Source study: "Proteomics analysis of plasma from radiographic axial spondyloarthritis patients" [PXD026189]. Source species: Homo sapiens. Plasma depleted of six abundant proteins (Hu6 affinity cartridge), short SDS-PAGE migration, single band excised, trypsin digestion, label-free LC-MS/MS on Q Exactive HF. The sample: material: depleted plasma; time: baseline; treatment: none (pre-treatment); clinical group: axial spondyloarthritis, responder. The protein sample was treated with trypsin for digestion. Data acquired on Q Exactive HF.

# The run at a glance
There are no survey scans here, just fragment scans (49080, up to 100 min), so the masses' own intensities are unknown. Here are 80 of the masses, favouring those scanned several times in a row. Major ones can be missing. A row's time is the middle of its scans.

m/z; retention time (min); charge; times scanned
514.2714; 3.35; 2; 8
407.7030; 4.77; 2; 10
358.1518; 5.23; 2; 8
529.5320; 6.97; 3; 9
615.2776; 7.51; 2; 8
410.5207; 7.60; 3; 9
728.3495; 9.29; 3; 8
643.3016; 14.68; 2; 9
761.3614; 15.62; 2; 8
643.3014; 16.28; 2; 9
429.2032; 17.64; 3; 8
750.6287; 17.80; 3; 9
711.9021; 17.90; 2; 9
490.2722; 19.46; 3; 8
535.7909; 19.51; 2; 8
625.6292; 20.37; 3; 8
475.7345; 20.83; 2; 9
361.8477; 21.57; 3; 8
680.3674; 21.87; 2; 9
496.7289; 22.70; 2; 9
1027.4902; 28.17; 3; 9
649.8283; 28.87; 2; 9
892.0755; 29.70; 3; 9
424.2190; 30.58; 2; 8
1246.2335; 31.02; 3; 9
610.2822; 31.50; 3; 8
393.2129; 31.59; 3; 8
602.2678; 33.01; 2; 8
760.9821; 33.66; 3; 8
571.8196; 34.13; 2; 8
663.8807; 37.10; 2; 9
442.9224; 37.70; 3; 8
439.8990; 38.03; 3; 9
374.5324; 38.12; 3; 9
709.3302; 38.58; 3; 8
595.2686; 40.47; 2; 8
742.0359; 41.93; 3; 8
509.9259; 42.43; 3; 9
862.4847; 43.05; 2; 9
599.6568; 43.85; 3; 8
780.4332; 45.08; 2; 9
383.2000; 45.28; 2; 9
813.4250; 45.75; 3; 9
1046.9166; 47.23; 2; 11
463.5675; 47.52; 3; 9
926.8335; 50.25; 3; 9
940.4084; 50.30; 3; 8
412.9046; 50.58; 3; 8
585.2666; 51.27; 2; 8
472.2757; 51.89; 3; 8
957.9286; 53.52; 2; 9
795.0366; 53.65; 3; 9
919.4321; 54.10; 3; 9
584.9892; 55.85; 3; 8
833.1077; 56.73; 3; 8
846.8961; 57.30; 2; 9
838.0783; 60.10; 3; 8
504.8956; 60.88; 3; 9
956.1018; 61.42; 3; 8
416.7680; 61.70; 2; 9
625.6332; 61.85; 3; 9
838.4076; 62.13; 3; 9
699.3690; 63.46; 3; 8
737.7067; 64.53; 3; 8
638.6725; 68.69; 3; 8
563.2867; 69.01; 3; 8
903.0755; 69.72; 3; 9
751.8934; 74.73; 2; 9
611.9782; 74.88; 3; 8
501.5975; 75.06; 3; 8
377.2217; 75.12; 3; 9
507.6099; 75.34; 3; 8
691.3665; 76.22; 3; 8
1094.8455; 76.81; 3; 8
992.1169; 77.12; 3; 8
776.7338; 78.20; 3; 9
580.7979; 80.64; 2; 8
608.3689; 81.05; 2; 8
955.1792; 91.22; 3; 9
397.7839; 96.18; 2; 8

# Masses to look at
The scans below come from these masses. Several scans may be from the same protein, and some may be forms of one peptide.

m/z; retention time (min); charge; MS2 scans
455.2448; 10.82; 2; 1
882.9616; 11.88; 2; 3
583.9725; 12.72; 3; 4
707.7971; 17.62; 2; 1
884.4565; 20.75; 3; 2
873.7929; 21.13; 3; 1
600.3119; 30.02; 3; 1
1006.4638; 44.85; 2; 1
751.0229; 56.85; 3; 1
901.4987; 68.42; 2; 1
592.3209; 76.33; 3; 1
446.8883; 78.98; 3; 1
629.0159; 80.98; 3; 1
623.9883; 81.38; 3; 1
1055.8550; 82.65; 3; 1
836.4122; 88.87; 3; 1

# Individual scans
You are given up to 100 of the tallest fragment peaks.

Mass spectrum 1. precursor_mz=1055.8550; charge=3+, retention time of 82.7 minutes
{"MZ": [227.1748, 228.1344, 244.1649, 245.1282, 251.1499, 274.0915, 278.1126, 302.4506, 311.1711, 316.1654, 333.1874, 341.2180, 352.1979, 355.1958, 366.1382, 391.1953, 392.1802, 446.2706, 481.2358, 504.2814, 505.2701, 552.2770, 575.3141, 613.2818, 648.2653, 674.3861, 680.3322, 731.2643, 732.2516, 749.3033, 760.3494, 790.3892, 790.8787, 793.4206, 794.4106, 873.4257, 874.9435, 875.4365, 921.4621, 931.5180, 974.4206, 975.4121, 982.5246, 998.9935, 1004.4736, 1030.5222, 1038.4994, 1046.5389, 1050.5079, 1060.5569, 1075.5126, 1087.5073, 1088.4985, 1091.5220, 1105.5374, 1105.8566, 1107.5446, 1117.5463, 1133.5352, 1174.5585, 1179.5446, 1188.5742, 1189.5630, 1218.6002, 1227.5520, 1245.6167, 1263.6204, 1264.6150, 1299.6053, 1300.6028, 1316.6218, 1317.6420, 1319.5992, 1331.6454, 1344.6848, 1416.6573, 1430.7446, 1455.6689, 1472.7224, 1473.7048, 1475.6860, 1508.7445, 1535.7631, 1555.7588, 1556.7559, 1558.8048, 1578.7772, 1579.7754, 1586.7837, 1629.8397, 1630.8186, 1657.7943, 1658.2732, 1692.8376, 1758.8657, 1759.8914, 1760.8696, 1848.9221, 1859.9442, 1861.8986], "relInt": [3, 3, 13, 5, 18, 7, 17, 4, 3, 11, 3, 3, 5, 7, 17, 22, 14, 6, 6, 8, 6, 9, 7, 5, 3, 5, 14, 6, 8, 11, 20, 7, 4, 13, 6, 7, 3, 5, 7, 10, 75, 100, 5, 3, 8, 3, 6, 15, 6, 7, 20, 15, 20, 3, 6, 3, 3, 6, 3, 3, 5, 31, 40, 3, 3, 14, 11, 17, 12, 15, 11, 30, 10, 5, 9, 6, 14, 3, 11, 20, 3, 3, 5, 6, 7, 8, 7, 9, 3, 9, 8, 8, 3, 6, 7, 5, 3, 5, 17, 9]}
Best match: none found

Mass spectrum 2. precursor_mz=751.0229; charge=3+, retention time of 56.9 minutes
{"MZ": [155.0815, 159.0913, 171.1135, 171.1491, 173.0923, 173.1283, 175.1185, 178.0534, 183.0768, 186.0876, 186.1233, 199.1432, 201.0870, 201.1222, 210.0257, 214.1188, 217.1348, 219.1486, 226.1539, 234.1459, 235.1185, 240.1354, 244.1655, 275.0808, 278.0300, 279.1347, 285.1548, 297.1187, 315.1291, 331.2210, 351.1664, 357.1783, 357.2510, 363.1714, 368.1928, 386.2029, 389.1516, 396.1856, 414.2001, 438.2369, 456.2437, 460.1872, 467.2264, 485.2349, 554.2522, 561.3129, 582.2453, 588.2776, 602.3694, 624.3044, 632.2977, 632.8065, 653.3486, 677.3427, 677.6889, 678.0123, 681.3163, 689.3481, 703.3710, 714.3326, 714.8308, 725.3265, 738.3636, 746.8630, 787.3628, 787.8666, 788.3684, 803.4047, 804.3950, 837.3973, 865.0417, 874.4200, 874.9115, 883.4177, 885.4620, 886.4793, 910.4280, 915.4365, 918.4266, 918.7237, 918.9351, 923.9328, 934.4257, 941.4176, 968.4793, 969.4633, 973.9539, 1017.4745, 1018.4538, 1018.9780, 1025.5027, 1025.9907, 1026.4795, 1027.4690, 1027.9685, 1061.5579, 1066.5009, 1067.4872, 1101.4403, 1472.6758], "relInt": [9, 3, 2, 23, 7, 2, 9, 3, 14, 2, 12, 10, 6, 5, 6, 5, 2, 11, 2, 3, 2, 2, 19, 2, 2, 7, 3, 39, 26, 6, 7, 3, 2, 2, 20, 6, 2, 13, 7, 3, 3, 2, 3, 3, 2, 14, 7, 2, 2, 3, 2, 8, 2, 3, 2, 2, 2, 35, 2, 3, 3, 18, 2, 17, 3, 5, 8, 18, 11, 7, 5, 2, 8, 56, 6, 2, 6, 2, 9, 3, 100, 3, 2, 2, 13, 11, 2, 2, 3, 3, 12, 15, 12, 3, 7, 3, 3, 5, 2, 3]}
Best match: EANVAC(+57.02)LDLGFQQGADTQ(+0.98)RR with an M+1 precursor (very likely, 90%)
Peak labels:
175.1185  y1
331.2210  y2
561.3129  y4
804.3950  y7
632.8065  y11^2
689.3481  y12^2
746.8630  y13^2
803.4047  y14^2
883.4177  y15^2
918.9351  y16^2
968.4793  y17^2
1025.5027  y18^2
201.0870  b2
315.1291  b3
414.2001  b4
485.2349  b5
787.3628  y7-17
915.4365  y8-17
874.4200  y15-18^2
874.9115  y15-17^2
910.4280  y16-17^2
183.0768  b2-18
297.1187  b3-18
396.1856  b4-18
467.2264  b5-18
173.0923  a2
386.2029  a4
171.1135  internal VA
186.0876  internal AN
186.1233  internal NV-28
214.1188  internal NV
285.1548  internal ANV
389.1516  internal C(+57.02)LD
460.1872  internal AC(+57.02)LD
788.3684  y7-17 iso1

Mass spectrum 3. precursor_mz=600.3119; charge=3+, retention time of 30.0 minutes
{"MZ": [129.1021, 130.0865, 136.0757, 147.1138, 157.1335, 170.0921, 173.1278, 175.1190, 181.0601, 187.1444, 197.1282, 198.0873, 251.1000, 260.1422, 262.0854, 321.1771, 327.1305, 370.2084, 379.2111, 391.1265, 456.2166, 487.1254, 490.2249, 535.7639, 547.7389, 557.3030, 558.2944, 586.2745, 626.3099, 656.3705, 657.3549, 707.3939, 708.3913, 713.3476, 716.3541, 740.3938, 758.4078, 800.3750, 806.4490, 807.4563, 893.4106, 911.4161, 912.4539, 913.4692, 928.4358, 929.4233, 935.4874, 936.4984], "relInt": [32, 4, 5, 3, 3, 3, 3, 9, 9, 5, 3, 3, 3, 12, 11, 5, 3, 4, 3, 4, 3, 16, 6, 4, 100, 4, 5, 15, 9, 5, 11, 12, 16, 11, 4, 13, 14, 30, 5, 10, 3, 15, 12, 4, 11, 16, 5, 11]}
Best match: TGKAAQ(+0.98)VTIQSSGTFSSK (very likely, 85%)
Peak labels:
147.1138  y1
321.1771  y3
626.3099  y6
713.3476  y7
800.3750  y8
928.4358  y9
558.2944  b6
657.3549  b7
758.4078  b8
129.1021  y1-18
130.0865  y1-17
911.4161  y9-17
456.2166  y9-17^2
740.3938  b8-18

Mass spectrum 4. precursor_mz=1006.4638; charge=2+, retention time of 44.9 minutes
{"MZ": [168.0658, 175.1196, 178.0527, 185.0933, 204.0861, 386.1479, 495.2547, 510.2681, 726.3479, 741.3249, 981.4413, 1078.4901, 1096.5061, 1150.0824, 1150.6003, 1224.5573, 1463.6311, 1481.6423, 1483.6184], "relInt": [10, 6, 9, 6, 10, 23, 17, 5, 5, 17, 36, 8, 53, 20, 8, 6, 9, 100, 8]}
Best match: TTLSGAPC(+57.02)QPW(+15.99)ASEATYR (long shot, 35%)
Peak labels:
175.1196  y1
510.2681  y4
726.3479  y6
1096.5061  y9
1224.5573  y10
1481.6423  y12
741.3249  y12^2
981.4413  y8-18
1078.4901  y9-18
1463.6311  y12-18
185.0933  b2-18
386.1479  internal PC(+57.02)Q

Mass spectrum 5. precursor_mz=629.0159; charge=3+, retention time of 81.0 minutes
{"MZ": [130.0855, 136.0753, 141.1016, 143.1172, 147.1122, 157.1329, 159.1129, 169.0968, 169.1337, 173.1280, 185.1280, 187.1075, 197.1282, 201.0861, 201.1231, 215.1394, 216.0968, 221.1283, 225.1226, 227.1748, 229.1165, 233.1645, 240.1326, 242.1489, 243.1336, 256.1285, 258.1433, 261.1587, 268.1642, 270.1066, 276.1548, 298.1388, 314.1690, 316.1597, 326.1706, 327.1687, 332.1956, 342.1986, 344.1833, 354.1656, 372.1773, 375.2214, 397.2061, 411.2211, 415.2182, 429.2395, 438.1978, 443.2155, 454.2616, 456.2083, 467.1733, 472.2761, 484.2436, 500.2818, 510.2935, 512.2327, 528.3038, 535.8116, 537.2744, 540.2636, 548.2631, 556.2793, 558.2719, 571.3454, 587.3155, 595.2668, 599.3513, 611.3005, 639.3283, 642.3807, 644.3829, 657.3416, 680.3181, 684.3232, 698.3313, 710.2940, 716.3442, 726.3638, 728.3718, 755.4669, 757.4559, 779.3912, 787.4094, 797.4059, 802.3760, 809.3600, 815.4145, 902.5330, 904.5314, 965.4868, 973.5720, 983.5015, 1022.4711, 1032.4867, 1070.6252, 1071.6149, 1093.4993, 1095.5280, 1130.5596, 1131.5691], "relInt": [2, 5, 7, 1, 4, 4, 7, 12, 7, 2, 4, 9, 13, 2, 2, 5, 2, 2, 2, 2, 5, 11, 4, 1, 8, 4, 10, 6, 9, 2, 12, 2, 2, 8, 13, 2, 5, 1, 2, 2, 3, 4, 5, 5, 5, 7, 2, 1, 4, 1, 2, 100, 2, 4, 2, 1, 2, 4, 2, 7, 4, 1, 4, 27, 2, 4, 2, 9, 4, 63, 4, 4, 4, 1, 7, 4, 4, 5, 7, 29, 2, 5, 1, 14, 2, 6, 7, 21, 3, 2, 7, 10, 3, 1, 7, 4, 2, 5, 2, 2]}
Best match: VSVQ(+0.98)LEASPAFLAVPVEK (near certain, 99%)
Peak labels:
147.1122  y1
276.1548  y2
375.2214  y3
472.2761  y4
571.3454  y5
642.3807  y6
755.4669  y7
902.5330  y8
973.5720  y9
1070.6252  y10
535.8116  y10^2
187.1075  b2
415.2182  b4
528.3038  b5
657.3416  b6
728.3718  b7
815.4145  b8
983.5015  b10
1130.5596  b11
130.0855  y1-17
258.1433  y2-18
454.2616  y4-18
169.0968  b2-18
268.1642  b3-18
397.2061  b4-18
510.2935  b5-18
639.3283  b6-18
797.4059  b8-18
965.4868  b10-18
159.1129  a2
157.1329  internal LA-28
169.1337  internal VP-28
185.1280  internal LA
197.1282  internal VP
201.0861  internal EA
201.1231  internal VQ(+0.98)-28
215.1394  internal Q(+0.98)L-28
229.1165  internal VQ(+0.98)
233.1645  internal FL-28
243.1336  internal Q(+0.98)L
256.1285  internal ASP
261.1587  internal FL
314.1690  internal LEA
326.1706  internal PVE
332.1956  internal AFL
354.1656  internal Q(+0.98)LE-18
372.1773  internal Q(+0.98)LE
443.2155  internal Q(+0.98)LEA
599.3513  internal PAFLAV
1131.5691  b11 iso1

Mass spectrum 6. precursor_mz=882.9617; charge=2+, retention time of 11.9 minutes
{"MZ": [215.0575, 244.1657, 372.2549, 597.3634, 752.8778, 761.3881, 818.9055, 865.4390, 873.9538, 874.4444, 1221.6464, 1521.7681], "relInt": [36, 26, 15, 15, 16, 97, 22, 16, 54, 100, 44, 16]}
Best match: KDNSVHW(+15.99)ERPQKPK (long shot, 35%)
Peak labels:
244.1657  y2
372.2549  y3
597.3634  y5
1221.6464  y9
818.9055  y13^2
1521.7681  b12
761.3881  b12^2
752.8778  b12-17^2
873.9538  precursor-18^2
874.4444  precursor-17^2

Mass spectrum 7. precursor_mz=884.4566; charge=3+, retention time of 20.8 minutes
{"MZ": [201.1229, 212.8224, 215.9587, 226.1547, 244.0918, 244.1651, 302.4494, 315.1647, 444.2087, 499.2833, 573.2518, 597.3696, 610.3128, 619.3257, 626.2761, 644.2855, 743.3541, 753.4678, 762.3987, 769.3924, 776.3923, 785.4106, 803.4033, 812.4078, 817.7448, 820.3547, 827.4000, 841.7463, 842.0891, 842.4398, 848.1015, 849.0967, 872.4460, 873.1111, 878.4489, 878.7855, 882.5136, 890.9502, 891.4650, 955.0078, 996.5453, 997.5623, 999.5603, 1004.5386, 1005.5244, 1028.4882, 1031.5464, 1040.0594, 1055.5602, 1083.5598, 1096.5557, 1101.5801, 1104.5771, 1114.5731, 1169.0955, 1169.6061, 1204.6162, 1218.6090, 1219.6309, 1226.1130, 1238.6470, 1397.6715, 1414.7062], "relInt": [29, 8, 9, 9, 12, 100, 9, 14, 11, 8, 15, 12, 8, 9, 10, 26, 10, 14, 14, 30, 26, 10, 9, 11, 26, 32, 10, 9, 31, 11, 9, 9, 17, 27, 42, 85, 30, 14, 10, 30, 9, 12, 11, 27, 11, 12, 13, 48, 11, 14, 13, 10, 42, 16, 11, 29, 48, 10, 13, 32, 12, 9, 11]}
Best match: SLNEEAVKKDNSVHW(+31.99)ERPQKPK (very likely, 90%)
Peak labels:
244.1651  y2
597.3696  y5
753.4678  y6
882.5136  y7
619.3257  y9^2
769.3924  y12^2
890.9502  y14^2
955.0078  y15^2
1004.5386  y16^2
1040.0594  y17^2
1104.5771  y18^2
1169.0955  y19^2
1226.1130  y20^2
817.7448  y20^3
201.1229  b2
315.1647  b3
444.2087  b4
573.2518  b5
644.2855  b6
743.3541  b7
999.5603  b9
1114.5731  b10
1414.7062  b13
776.3923  b14^2
1204.6162  b20^2
226.1547  y2-18
1083.5598  y8-17
1219.6309  y9-18
610.3128  y9-18^2
1031.5464  y17-17^2
626.2761  b6-18
1096.5557  b10-18
1397.6715  b13-17
878.4489  precursor-18^3
878.7855  precursor-17^3
244.0918  internal NE
1169.6061  y19^2 iso1

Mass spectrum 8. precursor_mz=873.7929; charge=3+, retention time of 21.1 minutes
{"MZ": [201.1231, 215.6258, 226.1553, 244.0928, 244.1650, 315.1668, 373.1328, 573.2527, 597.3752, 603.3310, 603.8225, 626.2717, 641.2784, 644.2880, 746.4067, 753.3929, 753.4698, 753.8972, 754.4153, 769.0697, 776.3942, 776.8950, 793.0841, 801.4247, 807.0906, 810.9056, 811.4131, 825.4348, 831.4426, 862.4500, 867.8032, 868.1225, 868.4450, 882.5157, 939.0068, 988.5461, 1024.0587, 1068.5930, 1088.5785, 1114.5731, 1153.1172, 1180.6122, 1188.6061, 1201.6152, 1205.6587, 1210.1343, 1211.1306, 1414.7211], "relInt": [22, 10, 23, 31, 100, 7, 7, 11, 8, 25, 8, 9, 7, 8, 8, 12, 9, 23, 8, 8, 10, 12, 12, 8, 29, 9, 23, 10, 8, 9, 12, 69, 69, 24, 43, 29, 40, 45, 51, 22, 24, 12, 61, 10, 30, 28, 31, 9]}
Against scan 7, the neutral mass is about 31.99 Da lighter. The peaks in common include that scan's b6, b10, b13, b14^2, y2, y5, y6 and y7. Shifted by that mass, divided by the ion's charge: scan 7's b20^2 to 1188.6061, y9^2 to 603.3310, y12^2 to 753.3929, y15^2 to 939.0068, y16^2 to 988.5461.
Best match: SLNEEAVKKDNSVHWERPQKPK (near certain, 99%)
Peak labels:
244.1650  y2
597.3752  y5
753.4698  y6
882.5157  y7
1068.5930  y8
1205.6587  y9
603.3310  y9^2
753.3929  y12^2
810.9056  y13^2
939.0068  y15^2
988.5461  y16^2
1024.0587  y17^2
1088.5785  y18^2
1153.1172  y19^2
769.0697  y19^3
1210.1343  y20^2
807.0906  y20^3
201.1231  b2
315.1668  b3
573.2527  b5
644.2880  b6
1114.5731  b10
1414.7211  b13
776.3942  b14^2
1188.6061  b20^2
226.1553  y2-18
1201.6152  y20-17^2
626.2717  b6-18
867.8032  precursor-18^3
868.1225  precursor-17^3
244.0928  internal NE
373.1328  internal NEE
776.8950  b14^2 iso1

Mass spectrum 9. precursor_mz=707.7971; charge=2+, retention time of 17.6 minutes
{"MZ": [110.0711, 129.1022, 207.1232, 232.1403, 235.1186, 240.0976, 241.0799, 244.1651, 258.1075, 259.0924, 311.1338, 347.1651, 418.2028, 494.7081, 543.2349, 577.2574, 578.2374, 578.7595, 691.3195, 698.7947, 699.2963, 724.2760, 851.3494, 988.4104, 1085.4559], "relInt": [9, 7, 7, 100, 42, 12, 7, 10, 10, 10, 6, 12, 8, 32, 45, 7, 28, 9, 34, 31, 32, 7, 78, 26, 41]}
Best match: EQAPHC(+57.02)IC(+57.02)AN(+0.98)GR with an M+1 precursor (toss-up, 55%); EQ(+0.98)APHC(+57.02)IC(+57.02)AN(+0.98)GR (long shot, 30%)
Peak labels (best match):
232.1403  y2
347.1651  y3
418.2028  y4
578.2374  y5
691.3195  y6
851.3494  y7
988.4104  y8
494.7081  y8^2
1085.4559  y9
543.2349  y9^2
578.7595  y10^2
258.1075  b2
240.0976  b2-18
241.0799  b2-17
311.1338  b3-18
698.7947  precursor-17^2
207.1232  internal PH-28
235.1186  internal PH
110.0711  H immonium
699.2963  precursor-17^2 iso1

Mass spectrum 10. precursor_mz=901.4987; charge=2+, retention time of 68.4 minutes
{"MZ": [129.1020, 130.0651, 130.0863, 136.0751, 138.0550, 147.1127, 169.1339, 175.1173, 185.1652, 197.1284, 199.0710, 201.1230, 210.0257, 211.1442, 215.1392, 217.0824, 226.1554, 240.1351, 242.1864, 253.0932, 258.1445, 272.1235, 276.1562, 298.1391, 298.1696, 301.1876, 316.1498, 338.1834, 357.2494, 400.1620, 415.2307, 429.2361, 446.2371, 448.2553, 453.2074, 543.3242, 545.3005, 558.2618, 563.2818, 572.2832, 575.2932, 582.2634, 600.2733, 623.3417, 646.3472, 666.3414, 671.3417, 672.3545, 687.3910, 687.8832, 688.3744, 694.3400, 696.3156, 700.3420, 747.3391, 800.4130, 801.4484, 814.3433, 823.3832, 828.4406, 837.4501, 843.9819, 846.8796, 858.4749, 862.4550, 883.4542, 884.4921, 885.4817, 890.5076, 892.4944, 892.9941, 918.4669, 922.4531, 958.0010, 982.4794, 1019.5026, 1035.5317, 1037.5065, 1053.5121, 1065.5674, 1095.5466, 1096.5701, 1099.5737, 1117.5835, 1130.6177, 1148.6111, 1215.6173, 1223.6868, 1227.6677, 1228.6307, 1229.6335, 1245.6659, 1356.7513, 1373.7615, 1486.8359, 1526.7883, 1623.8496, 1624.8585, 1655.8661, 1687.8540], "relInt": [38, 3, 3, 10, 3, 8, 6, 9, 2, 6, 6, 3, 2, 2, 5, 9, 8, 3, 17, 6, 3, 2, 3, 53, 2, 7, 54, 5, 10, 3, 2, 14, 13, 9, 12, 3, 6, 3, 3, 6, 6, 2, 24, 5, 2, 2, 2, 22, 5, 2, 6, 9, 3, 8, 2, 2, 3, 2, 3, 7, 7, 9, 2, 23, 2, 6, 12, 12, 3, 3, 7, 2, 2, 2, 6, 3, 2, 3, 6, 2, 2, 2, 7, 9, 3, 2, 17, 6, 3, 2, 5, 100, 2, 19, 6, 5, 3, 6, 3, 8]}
Best match: DTVIKPLLVEPEGLEK with a sodium ion in place of a proton (+21.982 Da); the site is not settled (very likely, 90%)
Peak labels:
147.1127  y1
276.1562  y2
575.2932  y5
672.3545  y6
823.3832  y7
922.4531  y8
1035.5317  y9
1148.6111  y10
1245.6659  y11
623.3417  y11^2
1373.7615  y12
687.3910  y12^2
1486.8359  y13
843.9819  y15^2
217.0824  b2
316.1498  b3
429.2361  b4
1356.7513  b12
1655.8661  b15
828.4406  b15^2
129.1020  y1-18
130.0863  y1-17
258.1445  y2-18
453.2074  y8-17^2
1130.6177  y10-18
1227.6677  y11-18
1228.6307  y11-17
199.0710  b2-18
298.1391  b3-18
892.4944  precursor-18^2
892.9941  precursor-17^2
201.1230  internal TV
211.1442  internal PL
226.1554  internal KP
242.1864  internal IK

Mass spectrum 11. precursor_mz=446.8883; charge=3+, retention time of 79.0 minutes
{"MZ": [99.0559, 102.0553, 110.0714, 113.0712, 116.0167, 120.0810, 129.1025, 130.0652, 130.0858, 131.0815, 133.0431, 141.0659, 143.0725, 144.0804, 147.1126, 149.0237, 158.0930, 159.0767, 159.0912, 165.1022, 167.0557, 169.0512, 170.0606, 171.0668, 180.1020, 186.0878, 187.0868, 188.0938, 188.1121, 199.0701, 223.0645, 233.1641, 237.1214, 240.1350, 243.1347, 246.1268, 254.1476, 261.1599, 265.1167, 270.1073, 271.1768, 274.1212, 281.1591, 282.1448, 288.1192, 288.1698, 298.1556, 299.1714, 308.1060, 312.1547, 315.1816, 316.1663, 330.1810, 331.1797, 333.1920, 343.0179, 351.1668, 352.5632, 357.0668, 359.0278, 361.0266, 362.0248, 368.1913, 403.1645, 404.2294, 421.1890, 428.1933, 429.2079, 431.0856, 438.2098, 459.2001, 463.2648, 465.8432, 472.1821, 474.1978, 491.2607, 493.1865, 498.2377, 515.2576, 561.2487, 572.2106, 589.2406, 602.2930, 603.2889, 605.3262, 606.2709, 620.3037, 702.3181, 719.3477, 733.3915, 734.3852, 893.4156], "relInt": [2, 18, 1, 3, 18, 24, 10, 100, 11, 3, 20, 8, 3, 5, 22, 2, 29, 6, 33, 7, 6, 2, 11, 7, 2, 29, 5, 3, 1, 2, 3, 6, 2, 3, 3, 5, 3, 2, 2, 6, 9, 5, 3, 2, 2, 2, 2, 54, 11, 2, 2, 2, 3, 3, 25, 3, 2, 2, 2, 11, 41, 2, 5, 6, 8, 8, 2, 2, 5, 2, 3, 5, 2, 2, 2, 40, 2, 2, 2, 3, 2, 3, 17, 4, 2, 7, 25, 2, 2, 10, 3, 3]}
Best match: NALFC(+57.02)LESAWK (near certain, 99%)
Peak labels:
147.1126  y1
333.1920  y2
404.2294  y3
491.2607  y4
620.3037  y5
733.3915  y6
893.4156  y7
186.0878  b2
299.1714  b3
606.2709  b5
719.3477  b6
129.1025  y1-18
130.0858  y1-17
315.1816  y2-18
316.1663  y2-17
602.2930  y5-18
438.2098  y7-18^2
281.1591  b3-18
282.1448  b3-17
589.2406  b5-17
158.0930  a2
271.1768  a3
131.0815  internal SA-28
141.0659  internal SA-18
159.0767  internal SA
233.1641  internal LF-28
243.1347  internal LE
246.1268  internal C(+57.02)L-28
261.1599  internal LF
270.1073  internal ESA-18
274.1212  internal C(+57.02)L
288.1192  internal ESA
308.1060  internal FC(+57.02)
403.1645  internal C(+57.02)LE
421.1890  internal LFC(+57.02)
474.1978  internal ESAW
102.0553  E immonium
120.0810  F immonium
133.0431  C(cam) immonium
159.0912  W immonium

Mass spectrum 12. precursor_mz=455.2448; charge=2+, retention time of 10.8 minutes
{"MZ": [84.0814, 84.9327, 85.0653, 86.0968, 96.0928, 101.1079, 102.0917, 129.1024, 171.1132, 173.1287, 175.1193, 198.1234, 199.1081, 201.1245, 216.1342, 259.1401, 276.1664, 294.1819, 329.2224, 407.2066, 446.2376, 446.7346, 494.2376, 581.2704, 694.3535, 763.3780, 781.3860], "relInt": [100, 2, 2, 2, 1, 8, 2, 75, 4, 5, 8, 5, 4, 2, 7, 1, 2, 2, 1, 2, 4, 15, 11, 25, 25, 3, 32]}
Best match: KSLSSMTR (near certain, 99%)
Peak labels:
175.1193  y1
276.1664  y2
407.2066  y3
494.2376  y4
581.2704  y5
694.3535  y6
781.3860  y7
216.1342  b2
259.1401  y2-17
763.3780  y7-18
198.1234  b2-18
199.1081  b2-17
101.1079  a1
446.2376  precursor-18^2
446.7346  precursor-17^2
173.1287  internal SL-28
201.1245  internal SL
84.0814  K-17 immonium
86.0968  L/I immonium

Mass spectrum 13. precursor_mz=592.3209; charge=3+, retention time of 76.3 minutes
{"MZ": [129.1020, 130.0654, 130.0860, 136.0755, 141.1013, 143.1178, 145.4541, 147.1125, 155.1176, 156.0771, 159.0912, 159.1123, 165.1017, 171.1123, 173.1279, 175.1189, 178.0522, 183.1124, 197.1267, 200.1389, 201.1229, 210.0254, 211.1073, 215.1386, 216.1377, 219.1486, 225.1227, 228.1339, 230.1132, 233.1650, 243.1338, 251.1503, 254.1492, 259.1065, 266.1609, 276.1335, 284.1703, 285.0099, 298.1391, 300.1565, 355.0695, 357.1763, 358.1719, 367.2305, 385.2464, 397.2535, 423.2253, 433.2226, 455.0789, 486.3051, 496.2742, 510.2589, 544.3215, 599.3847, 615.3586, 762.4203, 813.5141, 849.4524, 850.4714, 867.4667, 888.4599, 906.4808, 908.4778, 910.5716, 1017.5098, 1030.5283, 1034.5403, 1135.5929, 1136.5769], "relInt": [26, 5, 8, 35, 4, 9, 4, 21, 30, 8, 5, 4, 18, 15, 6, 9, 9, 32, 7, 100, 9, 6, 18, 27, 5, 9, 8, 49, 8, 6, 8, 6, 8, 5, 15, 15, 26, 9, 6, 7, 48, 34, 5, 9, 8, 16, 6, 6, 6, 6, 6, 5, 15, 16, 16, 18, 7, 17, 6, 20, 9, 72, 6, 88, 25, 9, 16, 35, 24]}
Best match: NLELGLTQGSFAFIHK (near certain, 99%)
Peak labels:
147.1125  y1
284.1703  y2
397.2535  y3
544.3215  y4
615.3586  y5
762.4203  y6
849.4524  y7
906.4808  y8
1034.5403  y9
1135.5929  y10
228.1339  b2
357.1763  b3
129.1020  y1-18
130.0860  y1-17
266.1609  y2-18
888.4599  y8-18
1017.5098  y9-17
211.1073  b2-17
510.2589  b5-17
908.4778  b9-18
200.1389  a2
143.1178  internal LG-28
171.1123  internal LG
197.1267  internal LT-18
215.1386  internal LT
225.1227  internal LE-18
230.1132  internal TQ
243.1338  internal LE
251.1503  internal IH
300.1565  internal ELG
385.2464  internal LGLT

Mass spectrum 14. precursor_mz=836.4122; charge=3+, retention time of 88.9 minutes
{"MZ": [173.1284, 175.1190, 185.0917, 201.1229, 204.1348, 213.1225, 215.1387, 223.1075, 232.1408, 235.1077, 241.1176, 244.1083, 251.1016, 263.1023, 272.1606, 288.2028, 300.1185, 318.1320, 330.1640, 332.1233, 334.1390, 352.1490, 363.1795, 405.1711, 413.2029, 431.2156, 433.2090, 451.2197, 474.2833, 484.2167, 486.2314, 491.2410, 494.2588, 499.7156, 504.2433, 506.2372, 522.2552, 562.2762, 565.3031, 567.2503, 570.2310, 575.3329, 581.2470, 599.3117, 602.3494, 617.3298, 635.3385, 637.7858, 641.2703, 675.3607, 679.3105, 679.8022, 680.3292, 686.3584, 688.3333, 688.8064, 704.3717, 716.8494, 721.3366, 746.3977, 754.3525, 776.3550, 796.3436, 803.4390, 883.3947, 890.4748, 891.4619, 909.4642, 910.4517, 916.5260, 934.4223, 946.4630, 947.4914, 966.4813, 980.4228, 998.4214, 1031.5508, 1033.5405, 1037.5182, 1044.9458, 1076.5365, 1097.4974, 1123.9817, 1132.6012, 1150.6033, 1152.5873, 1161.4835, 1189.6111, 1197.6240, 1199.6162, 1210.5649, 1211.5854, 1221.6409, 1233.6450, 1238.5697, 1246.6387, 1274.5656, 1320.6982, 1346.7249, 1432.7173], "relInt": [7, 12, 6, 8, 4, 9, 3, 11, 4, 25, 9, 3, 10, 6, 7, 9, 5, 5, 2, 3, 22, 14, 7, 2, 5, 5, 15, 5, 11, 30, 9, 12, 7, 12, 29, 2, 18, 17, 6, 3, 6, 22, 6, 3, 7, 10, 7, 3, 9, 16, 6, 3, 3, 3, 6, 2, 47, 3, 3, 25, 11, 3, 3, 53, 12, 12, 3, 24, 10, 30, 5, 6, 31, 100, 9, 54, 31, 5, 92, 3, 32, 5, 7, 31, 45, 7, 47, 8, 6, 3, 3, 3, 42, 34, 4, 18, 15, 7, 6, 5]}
Best match: M(+15.99)GDHLALEDYLTTDLVETWLR (near certain, 99%)
Peak labels:
175.1190  y1
288.2028  y2
474.2833  y3
575.3329  y4
704.3717  y5
803.4390  y6
916.5260  y7
1031.5508  y8
1132.6012  y9
1233.6450  y10
617.3298  y10^2
1346.7249  y11
570.2310  b5
641.2703  b6
754.3525  b7
883.3947  b8
998.4214  b9
499.7156  b9^2
1161.4835  b10
581.2470  b10^2
1274.5656  b11
637.7858  b11^2
796.3436  b14^2
686.3584  y5-18
746.3977  y12-18^2
506.2372  b5-64
934.4223  b9-64
980.4228  b9-18
1210.5649  b11-64
679.3105  b12-18^2
330.1640  internal TDL
431.2156  internal LTTD

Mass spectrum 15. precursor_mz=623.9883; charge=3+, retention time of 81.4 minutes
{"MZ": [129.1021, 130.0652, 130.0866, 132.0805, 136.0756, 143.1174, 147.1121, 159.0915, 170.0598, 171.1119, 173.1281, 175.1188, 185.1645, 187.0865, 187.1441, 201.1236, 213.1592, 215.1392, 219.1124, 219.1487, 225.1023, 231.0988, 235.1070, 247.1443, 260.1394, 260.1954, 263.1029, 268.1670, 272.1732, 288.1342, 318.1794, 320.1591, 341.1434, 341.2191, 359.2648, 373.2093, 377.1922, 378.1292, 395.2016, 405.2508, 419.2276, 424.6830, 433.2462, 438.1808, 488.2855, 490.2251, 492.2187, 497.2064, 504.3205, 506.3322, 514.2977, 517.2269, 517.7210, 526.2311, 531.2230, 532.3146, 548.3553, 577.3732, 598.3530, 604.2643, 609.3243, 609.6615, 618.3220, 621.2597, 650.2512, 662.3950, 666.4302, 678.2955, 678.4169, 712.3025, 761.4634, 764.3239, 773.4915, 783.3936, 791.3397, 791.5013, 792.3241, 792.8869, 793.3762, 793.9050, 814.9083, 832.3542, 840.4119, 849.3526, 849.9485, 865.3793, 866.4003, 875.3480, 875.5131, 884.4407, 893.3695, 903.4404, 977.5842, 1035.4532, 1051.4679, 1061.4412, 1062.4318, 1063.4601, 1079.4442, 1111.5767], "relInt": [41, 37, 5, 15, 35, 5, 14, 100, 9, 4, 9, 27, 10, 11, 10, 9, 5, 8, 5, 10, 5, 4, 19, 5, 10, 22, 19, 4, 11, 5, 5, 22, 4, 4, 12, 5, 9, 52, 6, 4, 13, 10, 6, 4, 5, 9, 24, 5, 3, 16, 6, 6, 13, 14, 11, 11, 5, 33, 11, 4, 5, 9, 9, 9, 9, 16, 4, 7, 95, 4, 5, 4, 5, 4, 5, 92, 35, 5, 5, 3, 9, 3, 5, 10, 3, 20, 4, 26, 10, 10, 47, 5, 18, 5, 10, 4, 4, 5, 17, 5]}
Best match: YGRN(+0.98)Q(+0.98)GNTWLTAFVLK (very likely, 90%); YGRN(+0.98)QGN(+0.98)TWLTAFVLK (long shot, 5%)
Peak labels (best match):
147.1121  y1
260.1954  y2
359.2648  y3
506.3322  y4
577.3732  y5
678.4169  y6
791.5013  y7
977.5842  y8
377.1922  b3
492.2187  b4
621.2597  b5
792.3241  b7
893.3695  b8
1079.4442  b9
129.1021  y1-18
130.0866  y1-17
773.4915  y7-18
438.1808  b8-18^2
1061.4412  b9-18
1062.4318  b9-17
531.2230  b9-18^2
865.3793  a8
185.1645  internal VL-28
187.1441  internal LT-28
213.1592  internal VL
215.1392  internal LT
219.1124  internal AF
219.1487  internal FV-28
247.1443  internal FV
260.1394  internal TW-28
288.1342  internal TW
318.1794  internal AFV
320.1591  internal TAF
419.2276  internal TAFV
433.2462  internal LTAF
136.0756  Y immonium
159.0915  W immonium

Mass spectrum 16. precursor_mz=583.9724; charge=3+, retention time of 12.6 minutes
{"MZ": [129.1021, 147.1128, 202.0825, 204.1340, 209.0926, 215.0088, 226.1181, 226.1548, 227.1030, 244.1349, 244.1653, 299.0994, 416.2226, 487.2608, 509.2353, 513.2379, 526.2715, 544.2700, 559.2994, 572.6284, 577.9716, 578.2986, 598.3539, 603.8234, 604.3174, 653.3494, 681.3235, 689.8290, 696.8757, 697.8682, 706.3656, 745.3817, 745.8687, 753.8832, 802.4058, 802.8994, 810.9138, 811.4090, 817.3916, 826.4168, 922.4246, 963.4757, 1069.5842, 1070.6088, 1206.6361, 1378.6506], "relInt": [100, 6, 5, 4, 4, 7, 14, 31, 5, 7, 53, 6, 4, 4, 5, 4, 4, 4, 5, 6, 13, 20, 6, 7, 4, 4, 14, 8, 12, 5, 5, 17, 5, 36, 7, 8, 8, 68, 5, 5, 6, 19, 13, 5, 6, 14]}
Best match: KDNSVHWERPQ(+0.98)KPK (near certain, 98%)
Peak labels:
147.1128  y1
244.1653  y2
598.3539  y5
1069.5842  y8
1206.6361  y9
603.8234  y9^2
653.3494  y10^2
696.8757  y11^2
811.4090  y13^2
544.2700  b5
681.3235  b6
1378.6506  b11
689.8290  b11^2
753.8832  b12^2
802.4058  b13^2
129.1021  y1-18
226.1548  y2-18
745.3817  y12-17^2
802.8994  y13-17^2
226.1181  b2-18
227.1030  b2-17
526.2715  b5-18
577.9716  precursor-18^3
578.2986  precursor-17^3
202.0825  internal NS

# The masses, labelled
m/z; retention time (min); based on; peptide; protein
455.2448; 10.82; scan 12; KSLSSMTR; F12
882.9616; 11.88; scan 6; KDNSVHW(+15.99)ERPQKPK (only a guess); A2M, if the peptide is right
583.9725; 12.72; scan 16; KDNSVHWERPQ(+0.98)KPK; A2M
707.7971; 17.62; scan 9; EQAPHC(+57.02)IC(+57.02)AN(+0.98)GR with an M+1 precursor (uncertain); A2M
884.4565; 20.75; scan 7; SLNEEAVKKDNSVHW(+31.99)ERPQKPK; A2M
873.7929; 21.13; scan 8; SLNEEAVKKDNSVHWERPQKPK; A2M
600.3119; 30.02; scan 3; TGKAAQ(+0.98)VTIQSSGTFSSK; A2M
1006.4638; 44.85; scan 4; TTLSGAPC(+57.02)QPW(+15.99)ASEATYR (only a guess); F12, if the peptide is right
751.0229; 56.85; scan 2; EANVAC(+57.02)LDLGFQQGADTQ(+0.98)RR with an M+1 precursor; CFI
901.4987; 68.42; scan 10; DTVIKPLLVEPEGLEK plus a sodium ion in place of a proton (+21.982 Da), site not determined; A2M
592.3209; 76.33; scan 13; NLELGLTQGSFAFIHK; SERPINA10
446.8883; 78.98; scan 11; NALFC(+57.02)LESAWK; A2M
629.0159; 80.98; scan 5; VSVQ(+0.98)LEASPAFLAVPVEK; A2M
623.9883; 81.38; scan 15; YGRN(+0.98)Q(+0.98)GNTWLTAFVLK (site uncertain); A2M (or a close relative)
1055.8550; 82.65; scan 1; unknown; -
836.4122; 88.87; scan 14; M(+15.99)GDHLALEDYLTTDLVETWLR; SERPINA10

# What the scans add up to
- Scans 3, 5, 7, 8, 9, 10, 11, 15 and 16: 8 peptides of Alpha-2-macroglobulin (A2M, P01023). These scans cover residues 824-853, 897-912, 1032-1047, 1123-1133, 1169-1190 and 1272-1289 of its 1474 residues. 1 of the peptides could also come from a close relative. Scan 6 may belong here too.
- Scans 13 and 14: 2 peptides of Protein Z-dependent protease inhibitor (SERPINA10, Q9UK55). These scans cover residues 155-170 and 306-326 of its 444 residues.